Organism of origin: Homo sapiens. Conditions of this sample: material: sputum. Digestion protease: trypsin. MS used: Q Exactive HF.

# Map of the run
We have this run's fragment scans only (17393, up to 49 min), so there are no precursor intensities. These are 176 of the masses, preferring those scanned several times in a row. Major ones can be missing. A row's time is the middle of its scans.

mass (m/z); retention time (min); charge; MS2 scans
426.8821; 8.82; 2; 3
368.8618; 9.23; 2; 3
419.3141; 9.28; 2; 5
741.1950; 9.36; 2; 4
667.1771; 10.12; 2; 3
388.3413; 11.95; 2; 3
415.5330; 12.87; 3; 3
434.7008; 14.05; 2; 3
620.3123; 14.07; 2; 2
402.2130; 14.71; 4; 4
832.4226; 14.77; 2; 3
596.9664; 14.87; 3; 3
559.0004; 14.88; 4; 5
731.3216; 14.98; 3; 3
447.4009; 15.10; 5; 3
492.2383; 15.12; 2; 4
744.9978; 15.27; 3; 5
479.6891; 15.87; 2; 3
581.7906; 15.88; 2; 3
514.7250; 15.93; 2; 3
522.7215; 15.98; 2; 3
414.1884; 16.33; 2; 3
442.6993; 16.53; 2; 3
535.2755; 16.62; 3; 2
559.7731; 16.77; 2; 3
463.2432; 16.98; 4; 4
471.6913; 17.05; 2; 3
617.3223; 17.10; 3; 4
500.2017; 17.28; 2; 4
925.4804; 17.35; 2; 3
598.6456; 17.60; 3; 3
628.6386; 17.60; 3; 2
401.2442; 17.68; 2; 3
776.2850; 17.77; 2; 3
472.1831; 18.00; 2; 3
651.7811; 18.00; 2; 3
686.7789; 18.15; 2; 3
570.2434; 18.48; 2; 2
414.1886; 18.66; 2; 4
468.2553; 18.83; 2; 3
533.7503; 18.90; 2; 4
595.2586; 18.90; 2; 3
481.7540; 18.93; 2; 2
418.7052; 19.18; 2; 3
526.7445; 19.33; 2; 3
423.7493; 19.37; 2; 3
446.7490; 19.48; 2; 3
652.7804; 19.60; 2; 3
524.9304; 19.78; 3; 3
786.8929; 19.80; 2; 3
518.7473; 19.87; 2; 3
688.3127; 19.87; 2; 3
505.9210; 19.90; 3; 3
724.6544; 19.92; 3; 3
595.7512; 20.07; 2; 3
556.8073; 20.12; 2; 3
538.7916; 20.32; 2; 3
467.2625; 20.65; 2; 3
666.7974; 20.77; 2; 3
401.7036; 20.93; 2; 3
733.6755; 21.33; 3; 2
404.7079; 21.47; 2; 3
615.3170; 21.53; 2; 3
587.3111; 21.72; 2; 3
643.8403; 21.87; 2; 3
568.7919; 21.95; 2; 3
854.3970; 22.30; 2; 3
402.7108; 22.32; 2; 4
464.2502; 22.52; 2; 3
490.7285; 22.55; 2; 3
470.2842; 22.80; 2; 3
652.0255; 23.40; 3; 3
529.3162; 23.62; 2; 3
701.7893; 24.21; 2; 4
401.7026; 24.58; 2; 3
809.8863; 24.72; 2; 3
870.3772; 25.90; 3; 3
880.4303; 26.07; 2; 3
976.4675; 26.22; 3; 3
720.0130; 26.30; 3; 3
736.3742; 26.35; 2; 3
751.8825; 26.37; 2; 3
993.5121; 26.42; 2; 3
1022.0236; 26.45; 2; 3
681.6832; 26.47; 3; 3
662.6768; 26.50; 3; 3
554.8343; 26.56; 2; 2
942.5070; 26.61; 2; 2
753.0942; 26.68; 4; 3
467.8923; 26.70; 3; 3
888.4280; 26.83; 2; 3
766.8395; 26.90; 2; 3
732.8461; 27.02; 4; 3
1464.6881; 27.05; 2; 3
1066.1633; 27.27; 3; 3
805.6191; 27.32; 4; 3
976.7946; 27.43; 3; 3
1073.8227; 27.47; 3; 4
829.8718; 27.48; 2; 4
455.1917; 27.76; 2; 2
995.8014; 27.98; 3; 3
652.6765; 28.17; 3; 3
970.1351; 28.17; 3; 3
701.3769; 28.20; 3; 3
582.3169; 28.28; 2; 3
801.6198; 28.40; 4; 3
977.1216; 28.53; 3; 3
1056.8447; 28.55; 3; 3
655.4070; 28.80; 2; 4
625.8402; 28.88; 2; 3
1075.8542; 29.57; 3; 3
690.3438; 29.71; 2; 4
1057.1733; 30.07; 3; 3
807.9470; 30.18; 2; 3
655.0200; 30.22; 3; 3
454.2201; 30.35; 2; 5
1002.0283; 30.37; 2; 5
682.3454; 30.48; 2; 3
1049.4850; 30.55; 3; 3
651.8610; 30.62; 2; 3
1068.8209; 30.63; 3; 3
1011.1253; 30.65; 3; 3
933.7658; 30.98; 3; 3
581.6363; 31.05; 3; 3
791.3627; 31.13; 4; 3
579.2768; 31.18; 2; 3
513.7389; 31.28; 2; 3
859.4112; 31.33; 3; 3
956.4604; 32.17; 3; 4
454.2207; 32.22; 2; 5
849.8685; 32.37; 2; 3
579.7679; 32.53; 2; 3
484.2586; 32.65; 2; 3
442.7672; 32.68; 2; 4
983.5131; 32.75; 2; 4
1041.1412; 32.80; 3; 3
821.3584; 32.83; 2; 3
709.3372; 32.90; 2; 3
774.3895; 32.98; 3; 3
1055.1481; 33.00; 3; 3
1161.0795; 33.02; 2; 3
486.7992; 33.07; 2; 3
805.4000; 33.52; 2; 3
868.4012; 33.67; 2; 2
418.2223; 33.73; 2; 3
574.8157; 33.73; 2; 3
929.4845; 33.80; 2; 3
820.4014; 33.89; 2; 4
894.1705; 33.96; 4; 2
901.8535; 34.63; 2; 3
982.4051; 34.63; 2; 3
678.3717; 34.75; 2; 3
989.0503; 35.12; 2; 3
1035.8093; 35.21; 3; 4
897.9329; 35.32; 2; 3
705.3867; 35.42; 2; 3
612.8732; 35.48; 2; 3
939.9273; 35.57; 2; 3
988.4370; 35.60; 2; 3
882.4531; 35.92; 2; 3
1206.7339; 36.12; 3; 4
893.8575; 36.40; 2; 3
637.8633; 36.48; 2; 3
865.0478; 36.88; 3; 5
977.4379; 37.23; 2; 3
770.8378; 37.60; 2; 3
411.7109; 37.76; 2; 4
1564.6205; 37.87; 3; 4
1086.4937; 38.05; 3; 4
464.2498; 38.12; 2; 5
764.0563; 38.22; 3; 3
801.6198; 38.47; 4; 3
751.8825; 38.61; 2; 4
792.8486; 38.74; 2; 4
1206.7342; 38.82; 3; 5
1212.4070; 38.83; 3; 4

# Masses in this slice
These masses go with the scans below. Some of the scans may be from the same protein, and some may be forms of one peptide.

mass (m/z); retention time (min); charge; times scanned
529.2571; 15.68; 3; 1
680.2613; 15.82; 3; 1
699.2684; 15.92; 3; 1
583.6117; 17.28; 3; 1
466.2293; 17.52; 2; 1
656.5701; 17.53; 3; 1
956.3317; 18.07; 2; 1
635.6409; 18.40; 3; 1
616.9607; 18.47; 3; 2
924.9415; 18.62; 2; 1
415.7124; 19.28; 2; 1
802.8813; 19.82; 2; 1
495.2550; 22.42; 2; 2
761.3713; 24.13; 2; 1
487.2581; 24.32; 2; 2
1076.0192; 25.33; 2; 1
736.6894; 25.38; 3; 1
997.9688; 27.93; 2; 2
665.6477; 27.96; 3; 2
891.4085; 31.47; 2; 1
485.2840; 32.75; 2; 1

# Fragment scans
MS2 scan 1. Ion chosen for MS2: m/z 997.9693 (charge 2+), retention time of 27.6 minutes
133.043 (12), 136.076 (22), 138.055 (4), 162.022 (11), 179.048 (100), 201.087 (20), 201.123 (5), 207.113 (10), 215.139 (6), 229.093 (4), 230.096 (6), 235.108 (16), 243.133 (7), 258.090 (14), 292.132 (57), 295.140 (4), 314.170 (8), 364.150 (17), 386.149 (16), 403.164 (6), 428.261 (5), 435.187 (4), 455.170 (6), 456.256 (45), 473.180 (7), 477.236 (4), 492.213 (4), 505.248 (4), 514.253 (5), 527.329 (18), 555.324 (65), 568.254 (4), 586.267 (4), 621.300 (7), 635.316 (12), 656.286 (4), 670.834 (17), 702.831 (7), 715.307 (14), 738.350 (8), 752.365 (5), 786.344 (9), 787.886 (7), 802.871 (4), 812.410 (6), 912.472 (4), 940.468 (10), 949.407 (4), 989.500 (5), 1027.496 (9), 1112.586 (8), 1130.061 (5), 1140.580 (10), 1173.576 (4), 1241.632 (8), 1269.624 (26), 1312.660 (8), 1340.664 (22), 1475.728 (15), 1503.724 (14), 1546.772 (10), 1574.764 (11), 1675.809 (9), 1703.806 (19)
Top hit: GRLEVPC[Carbamidomethyl]QSLEAYAELC[Carbamidomethyl], very high
Protein: Mucin-5B (MUC5B, Q9HC84)
Peaks accounted for: 133.043 -> immonium C(cam) | 136.076 -> immonium Y | 179.048 -> y1 | 201.087 -> int. EA | 201.123 -> int. SL | 207.113 -> int. AY-28 | 215.139 -> int. LE-28 | 230.096 -> int. PC[Carbamidomethyl]-28 | 235.108 -> int. AY | 243.133 -> int. LE | 258.090 -> int. PC[Carbamidomethyl] | 292.132 -> y2 | 314.170 -> int. LEA | 364.150 -> int. EAY | 386.149 -> int. PC[Carbamidomethyl]Q | 403.164 -> y3-18 | 428.261 -> a4 | 435.187 -> int. EAYA | 456.256 -> b4 | 473.180 -> int. PC[Carbamidomethyl]QS | 477.236 -> int. LEAY | 492.213 -> y4 | 505.248 -> b9-18^2 | 514.253 -> b9^2 | 527.329 -> a5 | 555.324 -> b5 | 586.267 -> int. PC[Carbamidomethyl]QSL | 635.316 -> b11^2 | 670.834 -> b12^2 | 715.307 -> int. PC[Carbamidomethyl]QSLE | 752.365 -> b13^2 | 787.886 -> b14^2 | 812.410 -> b7 | 912.472 -> a8 | 940.468 -> b8 | 1027.496 -> b9 | 1112.586 -> a10 | 1140.580 -> b10 | 1241.632 -> a11 | 1269.624 -> b11 | 1312.660 -> a12 | 1340.664 -> b12 | 1475.728 -> a13 | 1503.724 -> b13 | 1546.772 -> a14 | 1574.764 -> b14 | 1675.809 -> a15 | 1703.806 -> b15

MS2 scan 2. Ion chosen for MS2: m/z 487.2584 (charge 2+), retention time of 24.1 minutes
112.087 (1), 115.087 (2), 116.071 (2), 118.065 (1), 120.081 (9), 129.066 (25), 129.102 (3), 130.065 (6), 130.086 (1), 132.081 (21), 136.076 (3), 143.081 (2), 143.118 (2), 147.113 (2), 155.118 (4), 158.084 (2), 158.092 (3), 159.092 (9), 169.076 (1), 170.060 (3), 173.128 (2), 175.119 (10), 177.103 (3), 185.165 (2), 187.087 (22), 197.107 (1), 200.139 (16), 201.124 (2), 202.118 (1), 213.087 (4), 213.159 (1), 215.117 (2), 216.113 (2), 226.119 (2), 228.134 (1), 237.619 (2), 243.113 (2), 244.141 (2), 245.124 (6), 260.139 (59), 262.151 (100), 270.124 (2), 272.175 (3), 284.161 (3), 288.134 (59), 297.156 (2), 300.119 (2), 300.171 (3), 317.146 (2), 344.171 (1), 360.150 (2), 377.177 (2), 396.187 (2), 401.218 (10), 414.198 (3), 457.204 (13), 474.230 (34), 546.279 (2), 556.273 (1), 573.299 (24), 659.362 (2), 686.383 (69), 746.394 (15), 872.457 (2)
Top hit: TWLVPDSR, very high
Protein: Mucin-5B (MUC5B, Q9HC84)
Peaks accounted for: 112.087 -> immonium R-17 | 158.092 -> y1-17 | 159.092 -> immonium W | 175.119 -> y1 | 185.165 -> int. LV-28 | 213.087 -> int. PD | 213.159 -> int. LV | 237.619 -> y4^2 | 244.141 -> y2-18 | 245.124 -> y2-17 | 260.139 -> a2 | 262.151 -> y2 | 270.124 -> b2-18 | 272.175 -> int. WL-28 | 288.134 -> b2 | 300.119 -> int. PDS | 300.171 -> int. WL | 360.150 -> y3-17 | 377.177 -> y3 | 401.218 -> b3 | 457.204 -> y4-17 | 474.230 -> y4 | 556.273 -> y5-17 | 573.299 -> y5 | 686.383 -> y6 | 872.457 -> y7

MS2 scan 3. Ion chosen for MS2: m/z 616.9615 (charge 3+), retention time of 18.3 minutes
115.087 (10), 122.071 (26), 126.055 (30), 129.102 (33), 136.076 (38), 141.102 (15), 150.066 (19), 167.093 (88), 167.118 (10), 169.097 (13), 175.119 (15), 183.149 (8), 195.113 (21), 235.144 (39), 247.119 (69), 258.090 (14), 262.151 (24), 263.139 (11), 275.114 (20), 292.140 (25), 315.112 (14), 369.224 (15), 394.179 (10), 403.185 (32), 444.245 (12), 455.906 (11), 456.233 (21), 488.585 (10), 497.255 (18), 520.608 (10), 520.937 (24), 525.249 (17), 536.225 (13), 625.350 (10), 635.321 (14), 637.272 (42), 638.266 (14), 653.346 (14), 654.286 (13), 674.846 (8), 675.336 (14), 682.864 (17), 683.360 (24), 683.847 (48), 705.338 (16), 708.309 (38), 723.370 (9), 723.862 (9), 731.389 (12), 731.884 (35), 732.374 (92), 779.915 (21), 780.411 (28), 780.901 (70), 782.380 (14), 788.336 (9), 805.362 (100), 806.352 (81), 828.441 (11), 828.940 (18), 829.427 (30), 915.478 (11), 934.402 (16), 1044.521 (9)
Top hit: VYKPC[Carbamidomethyl]GPIQ[Deamidated]PATC[Carbamidomethyl]NSR, very high
Protein: Mucin-5B (MUC5B, Q9HC84)
Peaks accounted for: 136.076 -> immonium Y | 175.119 -> y1 | 235.144 -> a2 | 262.151 -> y2 | 263.139 -> b2 | 315.112 -> int. PC[Carbamidomethyl]G | 394.179 -> y7-18^2 | 403.185 -> y7^2 | 525.249 -> int. PC[Carbamidomethyl]GPI | 536.225 -> y4 | 637.272 -> y5 | 705.338 -> b6 | 708.309 -> y6 | 788.336 -> y7-17 | 805.362 -> y7 | 915.478 -> b8 | 934.402 -> y8 | 1044.521 -> b9

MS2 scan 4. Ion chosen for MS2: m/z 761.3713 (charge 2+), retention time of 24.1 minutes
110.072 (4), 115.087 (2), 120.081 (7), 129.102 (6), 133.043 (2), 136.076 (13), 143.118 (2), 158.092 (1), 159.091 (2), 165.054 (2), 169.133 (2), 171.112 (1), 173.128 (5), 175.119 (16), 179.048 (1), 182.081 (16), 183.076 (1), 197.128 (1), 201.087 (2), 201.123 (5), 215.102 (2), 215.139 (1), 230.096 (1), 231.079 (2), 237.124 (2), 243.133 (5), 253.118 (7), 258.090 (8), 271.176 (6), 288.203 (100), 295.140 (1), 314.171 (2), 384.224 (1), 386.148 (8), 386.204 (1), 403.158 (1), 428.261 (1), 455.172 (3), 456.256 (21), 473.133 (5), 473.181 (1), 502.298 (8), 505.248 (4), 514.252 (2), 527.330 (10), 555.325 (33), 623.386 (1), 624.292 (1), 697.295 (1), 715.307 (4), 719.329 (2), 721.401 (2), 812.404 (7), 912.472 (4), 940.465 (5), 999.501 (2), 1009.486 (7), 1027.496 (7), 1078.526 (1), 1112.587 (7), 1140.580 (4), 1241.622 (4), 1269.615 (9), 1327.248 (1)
Relative to scan 1, the neutral mass is about 473.20 Da lighter. Recurring here: scan 1's b4, b5, b7, b8, b9, b9^2, b10 and b11.
Top hit: GRLEVPC[Carbamidomethyl]QSLEAY, very high
Protein: Mucin-5B (MUC5B, Q9HC84)
Peaks accounted for: 133.043 -> immonium C(cam) | 136.076 -> immonium Y | 182.081 -> y1 | 253.118 -> y2 | 314.171 -> int. LEA | 386.148 -> int. PC[Carbamidomethyl]Q | 428.261 -> a4 | 456.256 -> b4 | 473.181 -> int. PC[Carbamidomethyl]QS | 505.248 -> b9-18^2 | 514.252 -> b9^2 | 527.330 -> a5 | 555.325 -> b5 | 715.307 -> int. PC[Carbamidomethyl]QSLE | 812.404 -> b7 | 912.472 -> a8 | 940.465 -> b8 | 999.501 -> a9 | 1009.486 -> b9-18 | 1027.496 -> b9 | 1112.587 -> a10 | 1140.580 -> b10 | 1241.622 -> a11 | 1269.615 -> b11

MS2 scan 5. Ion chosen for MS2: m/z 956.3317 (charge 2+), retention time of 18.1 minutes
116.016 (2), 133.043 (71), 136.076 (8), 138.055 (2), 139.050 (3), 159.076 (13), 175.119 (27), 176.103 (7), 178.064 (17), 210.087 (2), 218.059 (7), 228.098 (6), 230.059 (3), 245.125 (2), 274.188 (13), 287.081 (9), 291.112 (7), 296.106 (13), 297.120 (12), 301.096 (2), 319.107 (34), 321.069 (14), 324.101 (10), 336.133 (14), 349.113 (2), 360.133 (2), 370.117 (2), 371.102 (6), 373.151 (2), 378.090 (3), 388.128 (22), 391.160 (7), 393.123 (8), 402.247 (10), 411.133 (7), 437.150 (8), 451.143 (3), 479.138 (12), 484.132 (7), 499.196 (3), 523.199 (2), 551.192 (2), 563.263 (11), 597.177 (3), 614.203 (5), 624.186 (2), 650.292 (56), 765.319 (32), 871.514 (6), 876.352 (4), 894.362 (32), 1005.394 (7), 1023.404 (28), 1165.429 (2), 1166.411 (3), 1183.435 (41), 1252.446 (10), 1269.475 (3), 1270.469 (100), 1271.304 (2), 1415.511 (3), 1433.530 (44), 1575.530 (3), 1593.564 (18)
Top hit: TGC[Carbamidomethyl]C[Carbamidomethyl]YSC[Carbamidomethyl]EEDSC[Carbamidomethyl]Q[Deamidated]VR, very high
Protein: Mucin-5B (MUC5B, Q9HC84)
Peaks accounted for: 133.043 -> immonium C(cam) | 136.076 -> immonium Y | 159.076 -> b2 | 175.119 -> y1 | 218.059 -> int. GC[Carbamidomethyl] | 274.188 -> y2 | 291.112 -> a3 | 296.106 -> int. C[Carbamidomethyl]Y-28 | 301.096 -> b3-18 | 319.107 -> b3 | 321.069 -> int. C[Carbamidomethyl]C[Carbamidomethyl] | 324.101 -> int. C[Carbamidomethyl]Y | 378.090 -> int. GC[Carbamidomethyl]C[Carbamidomethyl] | 393.123 -> int. C[Carbamidomethyl]YS-18 | 411.133 -> int. C[Carbamidomethyl]YS | 451.143 -> a4 | 479.138 -> b4 | 484.132 -> int. C[Carbamidomethyl]C[Carbamidomethyl]Y | 563.263 -> y4 | 624.186 -> b5-18 | 650.292 -> y5 | 765.319 -> y6 | 876.352 -> y7-18 | 894.362 -> y7 | 1005.394 -> y8-18 | 1023.404 -> y8 | 1165.429 -> y9-18 | 1166.411 -> y9-17 | 1183.435 -> y9 | 1252.446 -> y10-18 | 1270.469 -> y10 | 1415.511 -> y11-18 | 1433.530 -> y11 | 1593.564 -> y12

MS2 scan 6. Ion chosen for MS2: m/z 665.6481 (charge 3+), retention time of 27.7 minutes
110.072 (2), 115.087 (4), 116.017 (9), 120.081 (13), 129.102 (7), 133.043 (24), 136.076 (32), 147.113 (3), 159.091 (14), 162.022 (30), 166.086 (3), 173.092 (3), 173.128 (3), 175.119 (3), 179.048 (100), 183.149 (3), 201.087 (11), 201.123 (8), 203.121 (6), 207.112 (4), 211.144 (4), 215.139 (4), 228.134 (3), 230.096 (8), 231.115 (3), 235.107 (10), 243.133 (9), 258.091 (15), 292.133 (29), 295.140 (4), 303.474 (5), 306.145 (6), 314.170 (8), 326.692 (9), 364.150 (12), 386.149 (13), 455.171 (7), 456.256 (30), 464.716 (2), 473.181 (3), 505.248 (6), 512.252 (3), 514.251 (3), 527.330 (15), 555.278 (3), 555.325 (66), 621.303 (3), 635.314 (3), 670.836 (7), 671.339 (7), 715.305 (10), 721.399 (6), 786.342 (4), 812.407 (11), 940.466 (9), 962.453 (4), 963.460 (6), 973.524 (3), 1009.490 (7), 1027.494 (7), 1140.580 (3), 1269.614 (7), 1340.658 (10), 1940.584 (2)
Same neutral mass as scan 1, at another charge and at about the same time. The peaks in common include scan 1's b9^2, b10, b11, b11^2, b12, b12^2, y1 and y2.
Top hit: GRLEVPC[Carbamidomethyl]QSLEAYAELC[Carbamidomethyl], very high
Protein: Mucin-5B (MUC5B, Q9HC84)
Peaks accounted for: 133.043 -> immonium C(cam) | 136.076 -> immonium Y | 173.092 -> int. EA-28 | 173.128 -> int. SL-28 | 179.048 -> y1 | 201.087 -> int. EA | 201.123 -> int. SL | 207.112 -> int. AY-28 | 215.139 -> int. LE-28 | 230.096 -> int. PC[Carbamidomethyl]-28 | 235.107 -> int. AY | 243.133 -> int. LE | 258.091 -> int. PC[Carbamidomethyl] | 292.133 -> y2 | 306.145 -> int. AYA | 314.170 -> int. LEA | 326.692 -> b6^2 | 364.150 -> int. EAY | 386.149 -> int. PC[Carbamidomethyl]Q | 456.256 -> b4 | 473.181 -> int. PC[Carbamidomethyl]QS | 505.248 -> b9-18^2 | 514.251 -> b9^2 | 527.330 -> a5 | 555.325 -> b5 | 635.314 -> b11^2 | 670.836 -> b12^2 | 671.339 -> b12^2+i | 715.305 -> int. PC[Carbamidomethyl]QSLE | 812.407 -> b7 | 940.466 -> b8 | 1009.490 -> b9-18 | 1027.494 -> b9 | 1140.580 -> b10 | 1269.614 -> b11 | 1340.658 -> b12

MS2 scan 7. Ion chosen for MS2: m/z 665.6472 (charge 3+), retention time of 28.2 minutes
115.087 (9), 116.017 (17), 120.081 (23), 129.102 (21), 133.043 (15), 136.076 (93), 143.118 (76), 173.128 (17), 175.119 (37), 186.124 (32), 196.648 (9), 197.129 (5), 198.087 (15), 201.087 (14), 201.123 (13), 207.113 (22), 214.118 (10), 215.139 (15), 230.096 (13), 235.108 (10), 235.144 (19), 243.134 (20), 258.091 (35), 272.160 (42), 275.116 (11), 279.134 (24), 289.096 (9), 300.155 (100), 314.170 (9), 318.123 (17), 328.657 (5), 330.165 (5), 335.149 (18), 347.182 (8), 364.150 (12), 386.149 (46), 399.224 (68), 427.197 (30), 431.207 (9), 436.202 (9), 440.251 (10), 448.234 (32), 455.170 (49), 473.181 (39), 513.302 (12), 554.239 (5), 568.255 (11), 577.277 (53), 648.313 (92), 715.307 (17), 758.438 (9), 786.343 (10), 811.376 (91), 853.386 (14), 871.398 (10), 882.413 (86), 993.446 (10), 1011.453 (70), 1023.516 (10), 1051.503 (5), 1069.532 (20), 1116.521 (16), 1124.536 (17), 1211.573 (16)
Top hit: [Carbamidomethyl]-LEVPC[Carbamidomethyl]QSLEAYAELC[Carbamidomethyl]R, low; else LE[Carbamidomethyl]VPC[Carbamidomethyl]QSLEAYAELC[Carbamidomethyl]R, very low
The doubt is over which residue is modified.
Protein: Mucin-5B (MUC5B, Q9HC84), if the peptide is right
Fragments explained for the first candidate: 133.043 -> immonium C(cam) | 136.076 -> immonium Y | 143.118 -> a1 | 173.128 -> int. SL-28 | 175.119 -> y1 | 197.129 -> int. VP | 201.087 -> int. EA | 201.123 -> int. SL | 207.113 -> int. AY-28 | 215.139 -> int. LE-28 | 230.096 -> int. PC[Carbamidomethyl]-28 | 235.108 -> int. AY | 243.134 -> int. LE | 258.091 -> int. PC[Carbamidomethyl] | 272.160 -> a2 | 289.096 -> int. C[Carbamidomethyl]Q | 300.155 -> b2 | 314.170 -> int. LEA | 318.123 -> y2-17 | 330.165 -> int. SLE | 335.149 -> y2 | 364.150 -> int. EAY | 386.149 -> int. PC[Carbamidomethyl]Q | 399.224 -> b3 | 431.207 -> y3-17 | 448.234 -> y3 | 473.181 -> int. PC[Carbamidomethyl]QS | 577.277 -> y4 | 648.313 -> y5 | 715.307 -> int. PC[Carbamidomethyl]QSLE | 811.376 -> y6 | 853.386 -> b7-18 | 871.398 -> b7 | 882.413 -> y7 | 993.446 -> y8-18 | 1011.453 -> y8 | 1124.536 -> y9 | 1211.573 -> y10

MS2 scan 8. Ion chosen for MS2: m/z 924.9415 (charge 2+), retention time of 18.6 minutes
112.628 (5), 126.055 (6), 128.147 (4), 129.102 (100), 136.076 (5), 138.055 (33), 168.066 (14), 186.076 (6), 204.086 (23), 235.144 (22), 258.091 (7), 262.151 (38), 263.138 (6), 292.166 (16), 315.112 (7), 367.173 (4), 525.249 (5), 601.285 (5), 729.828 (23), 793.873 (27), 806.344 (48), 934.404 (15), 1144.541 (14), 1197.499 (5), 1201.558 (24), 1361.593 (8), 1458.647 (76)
The same neutral mass as scan 3, at another charge and at about the same time. A modification may sit on another residue here, which would move the fragments between the two sites. The peaks in common include that scan's b2, y2 and y8.
Top hit: VYKPC[Carbamidomethyl]GPIQPATC[Carbamidomethyl]N[Deamidated]SR, very high
Protein: Mucin-5B (MUC5B, Q9HC84)
Peaks accounted for: 136.076 -> immonium Y | 235.144 -> a2 | 258.091 -> int. PC[Carbamidomethyl] | 262.151 -> y2 | 263.138 -> b2 | 292.166 -> int. YK | 315.112 -> int. PC[Carbamidomethyl]G | 525.249 -> int. PC[Carbamidomethyl]GPI | 601.285 -> y11^2 | 729.828 -> y13^2 | 793.873 -> y14^2 | 806.344 -> y7 | 934.404 -> y8 | 1144.541 -> y10 | 1201.558 -> y11 | 1361.593 -> y12 | 1458.647 -> y13

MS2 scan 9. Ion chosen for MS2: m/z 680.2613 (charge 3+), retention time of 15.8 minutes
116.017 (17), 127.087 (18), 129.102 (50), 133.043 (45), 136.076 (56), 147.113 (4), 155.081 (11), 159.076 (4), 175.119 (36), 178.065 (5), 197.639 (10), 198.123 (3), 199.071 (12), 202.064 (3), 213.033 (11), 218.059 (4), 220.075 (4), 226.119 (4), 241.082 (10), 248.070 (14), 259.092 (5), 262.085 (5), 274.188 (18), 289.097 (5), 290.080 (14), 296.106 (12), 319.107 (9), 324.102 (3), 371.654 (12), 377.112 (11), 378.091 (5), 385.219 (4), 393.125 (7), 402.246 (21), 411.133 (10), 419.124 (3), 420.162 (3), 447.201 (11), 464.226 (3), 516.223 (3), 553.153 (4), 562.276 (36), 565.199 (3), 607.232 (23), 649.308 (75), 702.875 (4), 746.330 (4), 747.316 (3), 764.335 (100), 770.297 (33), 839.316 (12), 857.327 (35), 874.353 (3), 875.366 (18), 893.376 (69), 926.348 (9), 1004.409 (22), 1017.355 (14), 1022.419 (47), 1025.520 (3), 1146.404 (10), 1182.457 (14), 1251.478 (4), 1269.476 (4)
Top hit: KTGC[Carbamidomethyl]C[Carbamidomethyl]YSC[Carbamidomethyl]EEDSC[Carbamidomethyl]QVR, very high
Protein: Mucin-5B (MUC5B, Q9HC84)
Peaks accounted for: 133.043 -> immonium C(cam) | 136.076 -> immonium Y | 159.076 -> int. TG | 175.119 -> y1 | 218.059 -> int. GC[Carbamidomethyl] | 220.075 -> int. SC[Carbamidomethyl]-28 | 241.082 -> int. EE-18 | 248.070 -> int. SC[Carbamidomethyl] | 259.092 -> int. EE | 262.085 -> int. C[Carbamidomethyl]E-28 | 274.188 -> y2 | 289.097 -> int. C[Carbamidomethyl]Q | 290.080 -> int. C[Carbamidomethyl]E | 296.106 -> int. C[Carbamidomethyl]Y-28 | 319.107 -> int. TGC[Carbamidomethyl] | 324.102 -> int. C[Carbamidomethyl]Y | 377.112 -> int. SC[Carbamidomethyl]E | 378.091 -> int. GC[Carbamidomethyl]C[Carbamidomethyl] | 385.219 -> y3-17 | 393.125 -> int. C[Carbamidomethyl]YS-18 | 402.246 -> y3 | 411.133 -> int. C[Carbamidomethyl]YS | 419.124 -> int. C[Carbamidomethyl]EE | 420.162 -> b7-18^2 | 447.201 -> b4 | 562.276 -> y4 | 607.232 -> b5 | 649.308 -> y5 | 746.330 -> y6-18 | 764.335 -> y6 | 770.297 -> b6 | 839.316 -> b7-18 | 857.327 -> b7 | 875.366 -> y7-18 | 893.376 -> y7 | 1004.409 -> y8-18 | 1017.355 -> b8 | 1022.419 -> y8 | 1146.404 -> b9 | 1182.457 -> y9 | 1251.478 -> y10-18 | 1269.476 -> y10

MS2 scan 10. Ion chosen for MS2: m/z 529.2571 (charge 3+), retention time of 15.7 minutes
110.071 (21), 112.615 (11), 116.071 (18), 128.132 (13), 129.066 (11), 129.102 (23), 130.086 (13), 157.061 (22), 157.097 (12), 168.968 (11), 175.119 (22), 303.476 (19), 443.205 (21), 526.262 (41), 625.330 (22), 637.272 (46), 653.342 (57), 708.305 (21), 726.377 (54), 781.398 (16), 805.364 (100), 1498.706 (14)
Compared with scan 3, the neutral mass is about 263.11 Da lighter. Shared peaks include that scan's y1, y5, y6 and y7. Shifted by that mass: that scan's b9 to 781.398 (b7 here).
Top hit: KPC[Carbamidomethyl]GPIQPATC[Carbamidomethyl]NSR, high
Protein: Mucin-5B (MUC5B, Q9HC84)
Peaks accounted for: 175.119 -> y1 | 443.205 -> b4 | 637.272 -> y5 | 653.342 -> b6 | 708.305 -> y6 | 781.398 -> b7 | 805.364 -> y7

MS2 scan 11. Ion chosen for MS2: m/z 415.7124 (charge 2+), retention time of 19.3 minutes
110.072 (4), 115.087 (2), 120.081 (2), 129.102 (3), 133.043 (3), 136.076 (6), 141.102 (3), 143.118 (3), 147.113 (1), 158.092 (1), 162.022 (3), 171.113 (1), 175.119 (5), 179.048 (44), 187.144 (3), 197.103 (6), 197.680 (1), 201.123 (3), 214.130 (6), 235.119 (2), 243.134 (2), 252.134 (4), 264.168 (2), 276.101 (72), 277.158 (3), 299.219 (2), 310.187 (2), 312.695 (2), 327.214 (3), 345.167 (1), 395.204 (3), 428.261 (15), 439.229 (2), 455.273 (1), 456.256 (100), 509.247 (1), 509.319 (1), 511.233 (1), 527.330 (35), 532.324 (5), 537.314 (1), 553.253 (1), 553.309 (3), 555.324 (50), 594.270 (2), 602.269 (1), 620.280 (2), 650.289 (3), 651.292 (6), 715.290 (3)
Against scan 6, this peptide measures about 1164.51 Da lighter. The peaks in common include scan 6's b4, b5 and y1.
Top hit: GRLEVPC[Carbamidomethyl], very high
Protein: Mucin-5B (MUC5B, Q9HC84)
Peaks accounted for: 133.043 -> immonium C(cam) | 179.048 -> y1 | 197.103 -> b2-17 | 214.130 -> b2 | 243.134 -> int. LE | 276.101 -> y2 | 299.219 -> a3 | 310.187 -> b3-17 | 327.214 -> b3 | 428.261 -> a4 | 439.229 -> b4-17 | 456.256 -> b4 | 527.330 -> a5 | 537.314 -> b5-18 | 555.324 -> b5

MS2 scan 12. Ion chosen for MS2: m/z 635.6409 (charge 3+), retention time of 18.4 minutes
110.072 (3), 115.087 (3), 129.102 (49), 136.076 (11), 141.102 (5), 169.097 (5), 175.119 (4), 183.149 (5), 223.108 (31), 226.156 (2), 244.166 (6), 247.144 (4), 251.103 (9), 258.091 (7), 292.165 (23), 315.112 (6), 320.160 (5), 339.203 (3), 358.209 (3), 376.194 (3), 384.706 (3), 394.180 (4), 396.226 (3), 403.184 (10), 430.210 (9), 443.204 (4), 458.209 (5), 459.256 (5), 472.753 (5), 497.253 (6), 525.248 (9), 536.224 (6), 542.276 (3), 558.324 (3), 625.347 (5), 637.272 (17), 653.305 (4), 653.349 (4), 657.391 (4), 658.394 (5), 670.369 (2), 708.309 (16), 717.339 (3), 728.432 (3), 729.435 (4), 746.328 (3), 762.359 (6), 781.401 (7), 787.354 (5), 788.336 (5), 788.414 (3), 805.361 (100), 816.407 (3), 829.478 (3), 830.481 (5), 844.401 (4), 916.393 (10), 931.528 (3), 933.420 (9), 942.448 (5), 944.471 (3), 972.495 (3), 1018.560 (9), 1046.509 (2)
Against scan 3, this peptide measures about 56.04 Da heavier. Recurring here: that scan's y1, y4, y5, y6, y7 and y7^2.
Top hit: [Carbamidomethyl]-VYKPC[Carbamidomethyl]GPIQPATC[Carbamidomethyl]NSR, moderate
Protein: Mucin-5B (MUC5B, Q9HC84), if the peptide is right
Peaks accounted for: 129.102 -> a1 | 136.076 -> immonium Y | 141.102 -> int. PA-28 | 169.097 -> int. PA | 175.119 -> y1 | 226.156 -> int. KP | 258.091 -> int. PC[Carbamidomethyl] | 292.165 -> a2 | 315.112 -> int. PC[Carbamidomethyl]G | 320.160 -> b2 | 339.203 -> int. PIQ | 376.194 -> y3 | 394.180 -> y7-18^2 | 396.226 -> int. GPIQ | 403.184 -> y7^2 | 430.210 -> b7^2 | 443.204 -> int. KPC[Carbamidomethyl]G | 458.209 -> y8-18^2 | 525.248 -> int. PC[Carbamidomethyl]GPI | 536.224 -> y4 | 637.272 -> y5 | 653.305 -> int. PC[Carbamidomethyl]GPIQ | 708.309 -> y6 | 762.359 -> b6 | 787.354 -> y7-18 | 788.336 -> y7-17 | 805.361 -> y7 | 916.393 -> y8-17 | 933.420 -> y8 | 972.495 -> b8 | 1046.509 -> y9

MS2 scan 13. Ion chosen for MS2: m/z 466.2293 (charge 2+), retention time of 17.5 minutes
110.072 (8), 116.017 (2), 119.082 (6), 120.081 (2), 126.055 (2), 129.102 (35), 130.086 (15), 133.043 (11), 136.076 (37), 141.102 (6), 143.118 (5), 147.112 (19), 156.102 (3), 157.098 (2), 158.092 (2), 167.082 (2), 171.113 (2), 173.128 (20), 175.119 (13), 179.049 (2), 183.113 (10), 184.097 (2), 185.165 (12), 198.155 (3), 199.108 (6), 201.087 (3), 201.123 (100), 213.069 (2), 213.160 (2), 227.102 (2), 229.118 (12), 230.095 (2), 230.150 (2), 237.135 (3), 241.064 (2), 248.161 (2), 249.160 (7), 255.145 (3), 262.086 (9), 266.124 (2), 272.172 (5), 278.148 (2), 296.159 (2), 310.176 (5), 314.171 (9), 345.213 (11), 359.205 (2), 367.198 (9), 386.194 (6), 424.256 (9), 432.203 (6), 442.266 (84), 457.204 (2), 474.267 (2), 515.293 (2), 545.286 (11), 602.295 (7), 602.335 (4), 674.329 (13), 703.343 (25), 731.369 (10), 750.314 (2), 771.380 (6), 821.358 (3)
Top hit: DLTC[Carbamidomethyl]PPTK, very high
Protein: Mucin-5B (MUC5B, Q9HC84)
Peaks accounted for: 129.102 -> y1-18 | 130.086 -> y1-17 | 133.043 -> immonium C(cam) | 147.112 -> y1 | 171.113 -> int. PT-28 | 199.108 -> int. PT | 201.123 -> a2 | 229.118 -> b2 | 230.150 -> y2-18 | 248.161 -> y2 | 262.086 -> int. TC[Carbamidomethyl] | 278.148 -> int. PPT-18 | 296.159 -> int. PPT | 345.213 -> y3 | 424.256 -> y4-18 | 442.266 -> y4 | 602.295 -> y5 | 703.343 -> y6

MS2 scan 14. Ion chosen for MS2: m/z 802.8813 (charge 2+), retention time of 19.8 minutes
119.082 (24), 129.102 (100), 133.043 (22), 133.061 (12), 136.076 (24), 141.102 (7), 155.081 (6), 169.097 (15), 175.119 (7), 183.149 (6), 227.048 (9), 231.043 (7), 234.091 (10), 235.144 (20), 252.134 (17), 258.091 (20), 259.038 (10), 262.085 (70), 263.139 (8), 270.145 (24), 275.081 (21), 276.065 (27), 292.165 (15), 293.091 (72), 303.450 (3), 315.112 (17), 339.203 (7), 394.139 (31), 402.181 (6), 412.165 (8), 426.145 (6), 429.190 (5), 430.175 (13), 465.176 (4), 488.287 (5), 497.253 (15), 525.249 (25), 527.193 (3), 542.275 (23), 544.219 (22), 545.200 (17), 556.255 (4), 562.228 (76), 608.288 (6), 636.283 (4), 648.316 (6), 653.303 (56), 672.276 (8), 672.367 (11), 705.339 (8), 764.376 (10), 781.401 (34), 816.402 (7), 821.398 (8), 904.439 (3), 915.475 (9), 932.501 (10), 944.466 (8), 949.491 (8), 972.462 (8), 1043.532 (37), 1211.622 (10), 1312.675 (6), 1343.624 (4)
Against scan 3, the neutral mass is about 244.11 Da lighter. Shared peaks include that scan's b2, b6 and b8.
Top hit: VYKPC[Carbamidomethyl]GPIQPATC[Carbamidomethyl]N, very high
Protein: Mucin-5B (MUC5B, Q9HC84)
Peaks accounted for: 133.043 -> immonium C(cam) | 133.061 -> y1 | 136.076 -> immonium Y | 235.144 -> a2 | 252.134 -> int. PAT-18 | 263.139 -> b2 | 270.145 -> int. PAT | 275.081 -> y2-18 | 276.065 -> y2-17 | 293.091 -> y2 | 315.112 -> int. PC[Carbamidomethyl]G | 339.203 -> int. PIQ | 394.139 -> y3 | 412.165 -> int. PC[Carbamidomethyl]GP | 430.175 -> int. PATC[Carbamidomethyl] | 465.176 -> y4 | 488.287 -> b4 | 525.249 -> int. PC[Carbamidomethyl]GPI | 544.219 -> y5-18 | 545.200 -> y5-17 | 562.228 -> y5 | 648.316 -> b5 | 653.303 -> int. PC[Carbamidomethyl]GPIQ | 672.276 -> y6-18 | 705.339 -> b6 | 915.475 -> b8 | 1043.532 -> b9 | 1211.622 -> b11 | 1312.675 -> b12

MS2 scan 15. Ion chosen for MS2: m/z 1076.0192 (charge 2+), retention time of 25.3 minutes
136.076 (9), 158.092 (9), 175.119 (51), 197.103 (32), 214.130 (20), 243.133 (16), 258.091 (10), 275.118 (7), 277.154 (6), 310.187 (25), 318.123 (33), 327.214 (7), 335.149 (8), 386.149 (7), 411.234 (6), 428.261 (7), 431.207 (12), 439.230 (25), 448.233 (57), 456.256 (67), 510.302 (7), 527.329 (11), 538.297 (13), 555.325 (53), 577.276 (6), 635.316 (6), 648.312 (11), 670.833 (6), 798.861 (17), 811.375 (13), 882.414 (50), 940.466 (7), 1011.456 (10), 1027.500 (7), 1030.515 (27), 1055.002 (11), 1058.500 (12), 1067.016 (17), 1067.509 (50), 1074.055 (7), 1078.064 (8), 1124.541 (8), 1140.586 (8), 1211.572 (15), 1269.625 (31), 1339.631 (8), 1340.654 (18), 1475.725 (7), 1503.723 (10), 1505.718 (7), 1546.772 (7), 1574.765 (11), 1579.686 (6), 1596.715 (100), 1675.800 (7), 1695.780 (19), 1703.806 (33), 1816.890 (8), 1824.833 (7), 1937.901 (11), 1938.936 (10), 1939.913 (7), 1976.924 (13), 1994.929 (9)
Compared with scan 1, the neutral mass is about 156.10 Da heavier. The peaks in common include that scan's b10, b11, b11^2, b12, b12^2, b13, b14 and b15. Shifted by that mass: that scan's y1 to 335.149 (y2 here), y2 to 448.233 (y3 here), y4 to 648.312 (y5 here).
Top hit: GRLEVPC[Carbamidomethyl]QSLEAYAELC[Carbamidomethyl]R, very high
Protein: Mucin-5B (MUC5B, Q9HC84)
Peaks accounted for: 136.076 -> immonium Y | 158.092 -> y1-17 | 175.119 -> y1 | 197.103 -> b2-17 | 214.130 -> b2 | 243.133 -> int. LE | 258.091 -> int. PC[Carbamidomethyl] | 310.187 -> b3-17 | 318.123 -> y2-17 | 327.214 -> b3 | 335.149 -> y2 | 386.149 -> int. PC[Carbamidomethyl]Q | 428.261 -> a4 | 431.207 -> y3-17 | 439.230 -> b4-17 | 448.233 -> y3 | 456.256 -> b4 | 527.329 -> a5 | 538.297 -> b5-17 | 555.325 -> b5 | 577.276 -> y4 | 635.316 -> b11^2 | 648.312 -> y5 | 670.833 -> b12^2 | 798.861 -> y13^2 | 811.375 -> y6 | 882.414 -> y7 | 940.466 -> b8 | 1011.456 -> y8 | 1027.500 -> b9 | 1067.016 -> p-18^2 | 1067.509 -> p-17^2 | 1124.541 -> y9 | 1140.586 -> b10 | 1211.572 -> y10 | 1269.625 -> b11 | 1339.631 -> y11 | 1340.654 -> b12 | 1475.725 -> a13 | 1503.723 -> b13 | 1546.772 -> a14 | 1574.765 -> b14 | 1579.686 -> y13-17 | 1596.715 -> y13 | 1675.800 -> a15 | 1695.780 -> y14 | 1703.806 -> b15 | 1816.890 -> b16 | 1824.833 -> y15 | 1937.901 -> y16 | 1976.924 -> b17

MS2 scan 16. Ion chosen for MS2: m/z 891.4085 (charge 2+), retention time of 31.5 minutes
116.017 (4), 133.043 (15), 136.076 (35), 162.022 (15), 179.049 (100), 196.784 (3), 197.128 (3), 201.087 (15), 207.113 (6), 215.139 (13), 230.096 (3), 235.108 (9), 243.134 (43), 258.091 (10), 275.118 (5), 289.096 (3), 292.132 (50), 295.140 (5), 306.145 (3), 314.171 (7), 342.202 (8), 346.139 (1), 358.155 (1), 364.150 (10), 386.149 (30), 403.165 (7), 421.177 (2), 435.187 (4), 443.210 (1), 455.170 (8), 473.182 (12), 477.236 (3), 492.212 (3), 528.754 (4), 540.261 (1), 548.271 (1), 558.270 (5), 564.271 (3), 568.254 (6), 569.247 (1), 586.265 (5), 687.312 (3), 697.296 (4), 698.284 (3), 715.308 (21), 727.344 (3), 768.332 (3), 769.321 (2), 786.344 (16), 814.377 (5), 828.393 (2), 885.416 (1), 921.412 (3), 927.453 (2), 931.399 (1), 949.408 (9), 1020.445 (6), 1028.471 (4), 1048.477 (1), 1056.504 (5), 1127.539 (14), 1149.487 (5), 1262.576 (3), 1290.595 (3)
Compared with scan 6, this peptide measures about 213.12 Da lighter. Recurring here: scan 6's y1 and y2. Moved by the same mass: scan 6's b4 to 243.134 (b2 here), b5 to 342.202 (b3 here), b8 to 727.344 (b6 here), b9 to 814.377 (b7 here), b10 to 927.453 (b8 here).
Top hit: LEVPC[Carbamidomethyl]QSLEAYAELC[Carbamidomethyl], very high
Protein: Mucin-5B (MUC5B, Q9HC84)
Peaks accounted for: 133.043 -> immonium C(cam) | 136.076 -> immonium Y | 179.049 -> y1 | 197.128 -> int. VP | 201.087 -> int. EA | 207.113 -> int. AY-28 | 215.139 -> a2 | 230.096 -> int. PC[Carbamidomethyl]-28 | 235.108 -> int. AY | 243.134 -> b2 | 258.091 -> int. PC[Carbamidomethyl] | 289.096 -> int. C[Carbamidomethyl]Q | 292.132 -> y2 | 306.145 -> int. AYA | 314.171 -> int. LEA | 342.202 -> b3 | 346.139 -> int. EAY-18 | 364.150 -> int. EAY | 386.149 -> int. PC[Carbamidomethyl]Q | 403.165 -> y3-18 | 421.177 -> y3 | 435.187 -> int. EAYA | 473.182 -> int. PC[Carbamidomethyl]QS | 477.236 -> int. LEAY | 492.212 -> y4 | 586.265 -> int. PC[Carbamidomethyl]QSL | 715.308 -> int. PC[Carbamidomethyl]QSLE | 727.344 -> b6 | 814.377 -> b7 | 927.453 -> b8 | 1056.504 -> b9 | 1127.539 -> b10 | 1290.595 -> b11

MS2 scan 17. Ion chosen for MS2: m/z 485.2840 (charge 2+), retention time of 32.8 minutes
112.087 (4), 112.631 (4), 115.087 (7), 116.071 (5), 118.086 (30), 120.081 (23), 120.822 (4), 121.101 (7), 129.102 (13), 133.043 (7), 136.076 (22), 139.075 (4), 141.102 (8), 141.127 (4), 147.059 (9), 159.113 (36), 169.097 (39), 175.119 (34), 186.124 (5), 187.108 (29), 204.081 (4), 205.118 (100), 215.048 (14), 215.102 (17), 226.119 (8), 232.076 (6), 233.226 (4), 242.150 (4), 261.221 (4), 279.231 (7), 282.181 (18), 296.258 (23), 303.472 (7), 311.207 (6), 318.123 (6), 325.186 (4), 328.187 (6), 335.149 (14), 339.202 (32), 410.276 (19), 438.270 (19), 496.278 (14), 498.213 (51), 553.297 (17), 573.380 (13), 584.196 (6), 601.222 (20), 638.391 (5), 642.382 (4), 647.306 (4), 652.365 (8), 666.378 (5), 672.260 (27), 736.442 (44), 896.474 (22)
Top hit: VDIPALGVSV, very high
Protein: Mucin-5B (MUC5B, Q9HC84)
Peaks accounted for: 118.086 -> y1 | 187.108 -> a2 | 205.118 -> y2 | 215.102 -> b2 | 242.150 -> int. ALG | 282.181 -> int. IPA | 328.187 -> b3 | 339.202 -> int. PALG | 438.270 -> int. PALGV | 496.278 -> b5 | 638.391 -> a7 | 642.382 -> y7 | 666.378 -> b7

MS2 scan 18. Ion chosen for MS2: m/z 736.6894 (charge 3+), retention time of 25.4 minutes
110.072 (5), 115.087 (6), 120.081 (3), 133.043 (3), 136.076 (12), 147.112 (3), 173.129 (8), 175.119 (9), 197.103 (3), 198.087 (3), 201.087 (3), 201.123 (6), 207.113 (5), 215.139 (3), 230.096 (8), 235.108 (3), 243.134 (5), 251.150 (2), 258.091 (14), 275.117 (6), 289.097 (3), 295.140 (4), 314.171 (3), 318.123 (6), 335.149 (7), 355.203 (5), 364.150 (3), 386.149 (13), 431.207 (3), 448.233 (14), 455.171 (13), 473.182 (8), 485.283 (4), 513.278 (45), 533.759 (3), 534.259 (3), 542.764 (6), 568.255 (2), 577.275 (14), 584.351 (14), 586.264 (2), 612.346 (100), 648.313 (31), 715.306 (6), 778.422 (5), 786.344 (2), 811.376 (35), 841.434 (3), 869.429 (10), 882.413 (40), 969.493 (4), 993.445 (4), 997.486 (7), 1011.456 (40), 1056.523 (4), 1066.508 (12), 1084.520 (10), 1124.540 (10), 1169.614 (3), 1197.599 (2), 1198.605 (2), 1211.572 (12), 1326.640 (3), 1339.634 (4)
Top hit: [Carbamidomethyl]-GRLEVPC[Carbamidomethyl]QSLEAYAELC[Carbamidomethyl]R, low; else GRLE[Carbamidomethyl]VPC[Carbamidomethyl]QSLEAYAELC[Carbamidomethyl]R, very low
The doubt is over which residue is modified.
Protein: Mucin-5B (MUC5B, Q9HC84), if the peptide is right
Fragments explained for the first candidate: 133.043 -> immonium C(cam) | 136.076 -> immonium Y | 173.129 -> int. SL-28 | 175.119 -> y1 | 201.087 -> int. EA | 201.123 -> int. SL | 207.113 -> int. AY-28 | 215.139 -> int. LE-28 | 230.096 -> int. PC[Carbamidomethyl]-28 | 235.108 -> int. AY | 243.134 -> int. LE | 258.091 -> int. PC[Carbamidomethyl] | 289.097 -> int. C[Carbamidomethyl]Q | 314.171 -> int. LEA | 318.123 -> y2-17 | 335.149 -> y2 | 355.203 -> b6^2 | 364.150 -> int. EAY | 386.149 -> int. PC[Carbamidomethyl]Q | 431.207 -> y3-17 | 448.233 -> y3 | 473.182 -> int. PC[Carbamidomethyl]QS | 485.283 -> a4 | 513.278 -> b4 | 533.759 -> b9-18^2 | 534.259 -> b9-18^2+i | 542.764 -> b9^2 | 577.275 -> y4 | 584.351 -> a5 | 586.264 -> int. PC[Carbamidomethyl]QSL | 612.346 -> b5 | 648.313 -> y5 | 715.306 -> int. PC[Carbamidomethyl]QSLE | 811.376 -> y6 | 841.434 -> a7 | 869.429 -> b7 | 882.413 -> y7 | 969.493 -> a8 | 993.445 -> y8-18 | 997.486 -> b8 | 1011.456 -> y8 | 1056.523 -> a9 | 1066.508 -> b9-18 | 1084.520 -> b9 | 1124.540 -> y9 | 1169.614 -> a10 | 1197.599 -> b10 | 1198.605 -> b10+i | 1211.572 -> y10 | 1326.640 -> b11 | 1339.634 -> y11

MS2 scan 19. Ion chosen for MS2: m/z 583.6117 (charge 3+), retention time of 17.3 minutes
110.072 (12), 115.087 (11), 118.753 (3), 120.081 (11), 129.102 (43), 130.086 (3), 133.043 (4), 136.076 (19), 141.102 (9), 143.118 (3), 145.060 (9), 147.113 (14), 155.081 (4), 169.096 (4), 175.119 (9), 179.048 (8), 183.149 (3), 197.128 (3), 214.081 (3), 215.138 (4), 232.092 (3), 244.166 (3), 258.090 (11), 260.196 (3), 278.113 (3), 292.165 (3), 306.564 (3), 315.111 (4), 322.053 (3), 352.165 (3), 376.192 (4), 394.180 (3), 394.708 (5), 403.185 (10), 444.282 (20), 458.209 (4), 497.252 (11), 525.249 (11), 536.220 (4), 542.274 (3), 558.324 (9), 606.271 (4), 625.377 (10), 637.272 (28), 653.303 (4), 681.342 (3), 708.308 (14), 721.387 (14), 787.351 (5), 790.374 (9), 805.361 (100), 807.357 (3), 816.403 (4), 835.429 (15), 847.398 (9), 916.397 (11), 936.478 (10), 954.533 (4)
Against scan 10, the neutral mass is about 163.06 Da heavier. The peaks in common include scan 10's y1, y5, y6 and y7. Moved by the same mass: scan 10's b4 to 606.271 (b5 here), b6 to 816.403 (b7 here).
Top hit: YKPC[Carbamidomethyl]GPIQPATC[Carbamidomethyl]NSR, very high
Protein: Mucin-5B (MUC5B, Q9HC84)
Peaks accounted for: 133.043 -> immonium C(cam) | 136.076 -> immonium Y | 141.102 -> int. PA-28 | 155.081 -> int. GP | 169.096 -> int. PA | 175.119 -> y1 | 258.090 -> int. PC[Carbamidomethyl] | 292.165 -> b2 | 315.111 -> int. PC[Carbamidomethyl]G | 352.165 -> b6^2 | 376.192 -> y3 | 394.180 -> y7-18^2 | 403.185 -> y7^2 | 458.209 -> y8-18^2 | 525.249 -> int. PC[Carbamidomethyl]GPI | 536.220 -> y4 | 606.271 -> b5 | 637.272 -> y5 | 653.303 -> int. PC[Carbamidomethyl]GPIQ | 708.308 -> y6 | 787.351 -> y7-18 | 805.361 -> y7 | 816.403 -> b7 | 916.397 -> y8-17

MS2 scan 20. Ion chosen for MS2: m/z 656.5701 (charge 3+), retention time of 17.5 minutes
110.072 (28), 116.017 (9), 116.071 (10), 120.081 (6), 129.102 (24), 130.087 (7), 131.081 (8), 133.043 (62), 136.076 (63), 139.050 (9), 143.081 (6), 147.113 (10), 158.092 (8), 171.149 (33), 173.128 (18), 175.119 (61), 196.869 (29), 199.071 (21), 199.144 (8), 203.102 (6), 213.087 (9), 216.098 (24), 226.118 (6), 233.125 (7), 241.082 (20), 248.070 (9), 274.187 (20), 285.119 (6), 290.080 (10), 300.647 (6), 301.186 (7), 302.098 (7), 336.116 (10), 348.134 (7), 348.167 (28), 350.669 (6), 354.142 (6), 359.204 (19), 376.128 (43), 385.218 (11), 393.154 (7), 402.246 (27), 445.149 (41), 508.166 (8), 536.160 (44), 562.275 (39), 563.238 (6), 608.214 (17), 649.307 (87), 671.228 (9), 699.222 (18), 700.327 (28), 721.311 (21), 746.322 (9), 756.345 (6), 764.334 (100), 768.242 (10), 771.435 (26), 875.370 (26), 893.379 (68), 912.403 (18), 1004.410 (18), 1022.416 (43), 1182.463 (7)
Against scan 9, this peptide measures about 71.07 Da lighter. Shared peaks include that scan's y1, y2, y3, y4, y5, y6, y7 and y8. Moved by the same mass: scan 9's b4 to 376.128 (b3 here), b5 to 536.160 (b4 here), b6 to 699.222 (b5 here).
Top hit: [Carbamidomethyl]-TGC[Carbamidomethyl]C[Carbamidomethyl]YSC[Carbamidomethyl]EEDSC[Carbamidomethyl]QVR, moderate
Protein: Mucin-5B (MUC5B, Q9HC84), if the peptide is right
Peaks accounted for: 131.081 -> a1 | 133.043 -> immonium C(cam) | 136.076 -> immonium Y | 158.092 -> y1-17 | 175.119 -> y1 | 216.098 -> b2 | 248.070 -> int. SC[Carbamidomethyl] | 274.187 -> y2 | 290.080 -> int. C[Carbamidomethyl]E | 348.134 -> a3 | 376.128 -> b3 | 385.218 -> y3-17 | 402.246 -> y3 | 508.166 -> a4 | 536.160 -> b4 | 562.275 -> y4 | 649.307 -> y5 | 671.228 -> a5 | 699.222 -> b5 | 746.322 -> y6-18 | 764.334 -> y6 | 768.242 -> b6-18 | 875.370 -> y7-18 | 893.379 -> y7 | 1004.410 -> y8-18 | 1022.416 -> y8

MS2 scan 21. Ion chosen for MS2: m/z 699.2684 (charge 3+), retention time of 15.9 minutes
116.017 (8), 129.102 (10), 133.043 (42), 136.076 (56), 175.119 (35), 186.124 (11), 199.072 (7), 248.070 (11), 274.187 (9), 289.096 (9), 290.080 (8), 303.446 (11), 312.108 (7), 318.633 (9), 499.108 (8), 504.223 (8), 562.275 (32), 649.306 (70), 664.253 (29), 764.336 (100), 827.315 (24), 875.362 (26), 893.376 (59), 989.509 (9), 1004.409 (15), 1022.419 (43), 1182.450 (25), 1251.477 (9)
Against scan 9, the neutral mass is about 57.02 Da heavier. Shared peaks include scan 9's y1, y2, y4, y5, y6, y7, y8 and y9. Moved by the same mass: that scan's b4 to 504.223, b5 to 664.253, b6 to 827.315.
Top hit: [Carbamidomethyl]-KTGC[Carbamidomethyl]C[Carbamidomethyl]YSC[Carbamidomethyl]EEDSC[Carbamidomethyl]QVR, high
Protein: Mucin-5B (MUC5B, Q9HC84)
Peaks accounted for: 133.043 -> immonium C(cam) | 136.076 -> immonium Y | 175.119 -> y1 | 186.124 -> b1 | 248.070 -> int. SC[Carbamidomethyl] | 274.187 -> y2 | 289.096 -> int. C[Carbamidomethyl]Q | 290.080 -> int. C[Carbamidomethyl]E | 504.223 -> b4 | 562.275 -> y4 | 649.306 -> y5 | 664.253 -> b5 | 764.336 -> y6 | 827.315 -> b6 | 875.362 -> y7-18 | 893.376 -> y7 | 1004.409 -> y8-18 | 1022.419 -> y8 | 1182.450 -> y9 | 1251.477 -> y10-18

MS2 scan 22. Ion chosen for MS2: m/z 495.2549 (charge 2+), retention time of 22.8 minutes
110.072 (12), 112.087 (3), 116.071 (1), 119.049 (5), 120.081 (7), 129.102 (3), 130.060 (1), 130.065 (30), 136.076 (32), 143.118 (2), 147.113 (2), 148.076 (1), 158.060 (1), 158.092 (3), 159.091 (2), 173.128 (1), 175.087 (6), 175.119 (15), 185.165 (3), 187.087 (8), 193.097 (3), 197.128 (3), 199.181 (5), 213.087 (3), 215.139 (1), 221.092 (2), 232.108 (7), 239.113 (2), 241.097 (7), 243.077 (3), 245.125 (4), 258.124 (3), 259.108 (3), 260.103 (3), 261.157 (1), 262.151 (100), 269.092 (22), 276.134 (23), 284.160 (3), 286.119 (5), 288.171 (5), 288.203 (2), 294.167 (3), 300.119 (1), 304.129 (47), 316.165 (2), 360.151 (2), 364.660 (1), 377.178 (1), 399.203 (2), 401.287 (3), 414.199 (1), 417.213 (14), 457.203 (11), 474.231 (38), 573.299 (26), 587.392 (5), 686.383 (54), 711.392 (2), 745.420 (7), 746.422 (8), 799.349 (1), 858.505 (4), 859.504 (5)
Relative to scan 2, the neutral mass is about 15.99 Da heavier. Shared peaks include scan 2's y1, y2, y3, y4, y5 and y6. Shifted by that mass: that scan's b2 to 304.129, b3 to 417.213.
Top hit: TW[Oxidation]LVPDSR, moderate
Protein: Mucin-5B (MUC5B, Q9HC84), if the peptide is right
Peaks accounted for: 112.087 -> immonium R-17 | 158.092 -> y1-17 | 159.091 -> immonium W | 175.119 -> y1 | 197.128 -> int. VP | 213.087 -> int. PD | 245.125 -> y2-17 | 262.151 -> y2 | 276.134 -> a2 | 286.119 -> b2-18 | 288.171 -> int. W[Oxidation]L-28 | 300.119 -> int. PDS | 304.129 -> b2 | 316.165 -> int. W[Oxidation]L | 360.151 -> y3-17 | 377.178 -> y3 | 399.203 -> b3-18 | 417.213 -> b3 | 457.203 -> y4-17 | 474.231 -> y4 | 573.299 -> y5 | 686.383 -> y6

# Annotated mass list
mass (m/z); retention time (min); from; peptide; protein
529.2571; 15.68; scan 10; KPC[Carbamidomethyl]GPIQPATC[Carbamidomethyl]NSR; MUC5B
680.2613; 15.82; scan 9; KTGC[Carbamidomethyl]C[Carbamidomethyl]YSC[Carbamidomethyl]EEDSC[Carbamidomethyl]QVR; MUC5B
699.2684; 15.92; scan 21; [Carbamidomethyl]-KTGC[Carbamidomethyl]C[Carbamidomethyl]YSC[Carbamidomethyl]EEDSC[Carbamidomethyl]QVR; MUC5B
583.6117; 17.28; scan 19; YKPC[Carbamidomethyl]GPIQPATC[Carbamidomethyl]NSR; MUC5B
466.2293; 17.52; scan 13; DLTC[Carbamidomethyl]PPTK; MUC5B
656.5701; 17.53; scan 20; [Carbamidomethyl]-TGC[Carbamidomethyl]C[Carbamidomethyl]YSC[Carbamidomethyl]EEDSC[Carbamidomethyl]QVR (uncertain); MUC5B, if the peptide is right
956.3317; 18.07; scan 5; TGC[Carbamidomethyl]C[Carbamidomethyl]YSC[Carbamidomethyl]EEDSC[Carbamidomethyl]Q[Deamidated]VR; MUC5B
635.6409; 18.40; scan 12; [Carbamidomethyl]-VYKPC[Carbamidomethyl]GPIQPATC[Carbamidomethyl]NSR (uncertain); MUC5B, if the peptide is right
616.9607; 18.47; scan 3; VYKPC[Carbamidomethyl]GPIQ[Deamidated]PATC[Carbamidomethyl]NSR; MUC5B
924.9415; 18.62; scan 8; VYKPC[Carbamidomethyl]GPIQPATC[Carbamidomethyl]N[Deamidated]SR; MUC5B
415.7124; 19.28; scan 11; GRLEVPC[Carbamidomethyl]; MUC5B
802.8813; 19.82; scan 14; VYKPC[Carbamidomethyl]GPIQPATC[Carbamidomethyl]N; MUC5B
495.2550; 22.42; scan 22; TW[Oxidation]LVPDSR (uncertain); MUC5B, if the peptide is right
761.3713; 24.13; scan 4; GRLEVPC[Carbamidomethyl]QSLEAY; MUC5B
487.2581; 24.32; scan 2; TWLVPDSR; MUC5B
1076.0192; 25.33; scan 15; GRLEVPC[Carbamidomethyl]QSLEAYAELC[Carbamidomethyl]R; MUC5B
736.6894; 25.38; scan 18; [Carbamidomethyl]-GRLEVPC[Carbamidomethyl]QSLEAYAELC[Carbamidomethyl]R (only a guess); MUC5B, if the peptide is right
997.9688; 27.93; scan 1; GRLEVPC[Carbamidomethyl]QSLEAYAELC[Carbamidomethyl]; MUC5B
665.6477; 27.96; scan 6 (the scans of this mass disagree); GRLEVPC[Carbamidomethyl]QSLEAYAELC[Carbamidomethyl]; MUC5B
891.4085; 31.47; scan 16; LEVPC[Carbamidomethyl]QSLEAYAELC[Carbamidomethyl]; MUC5B
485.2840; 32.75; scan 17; VDIPALGVSV; MUC5B

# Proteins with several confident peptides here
- Scans 1, 2, 3, 4, 5, 6, 8, 9, 10, 11, 13, 14, 15, 16, 17, 19 and 21: 14 peptides of Mucin-5B (MUC5B, Q9HC84). These scans cover residues 5188-5197, 5249-5256, 5322-5339, 5356-5379 and 5646-5661 of its 5762 residues. Scans 7, 12, 18, 20 and 22 may belong here too.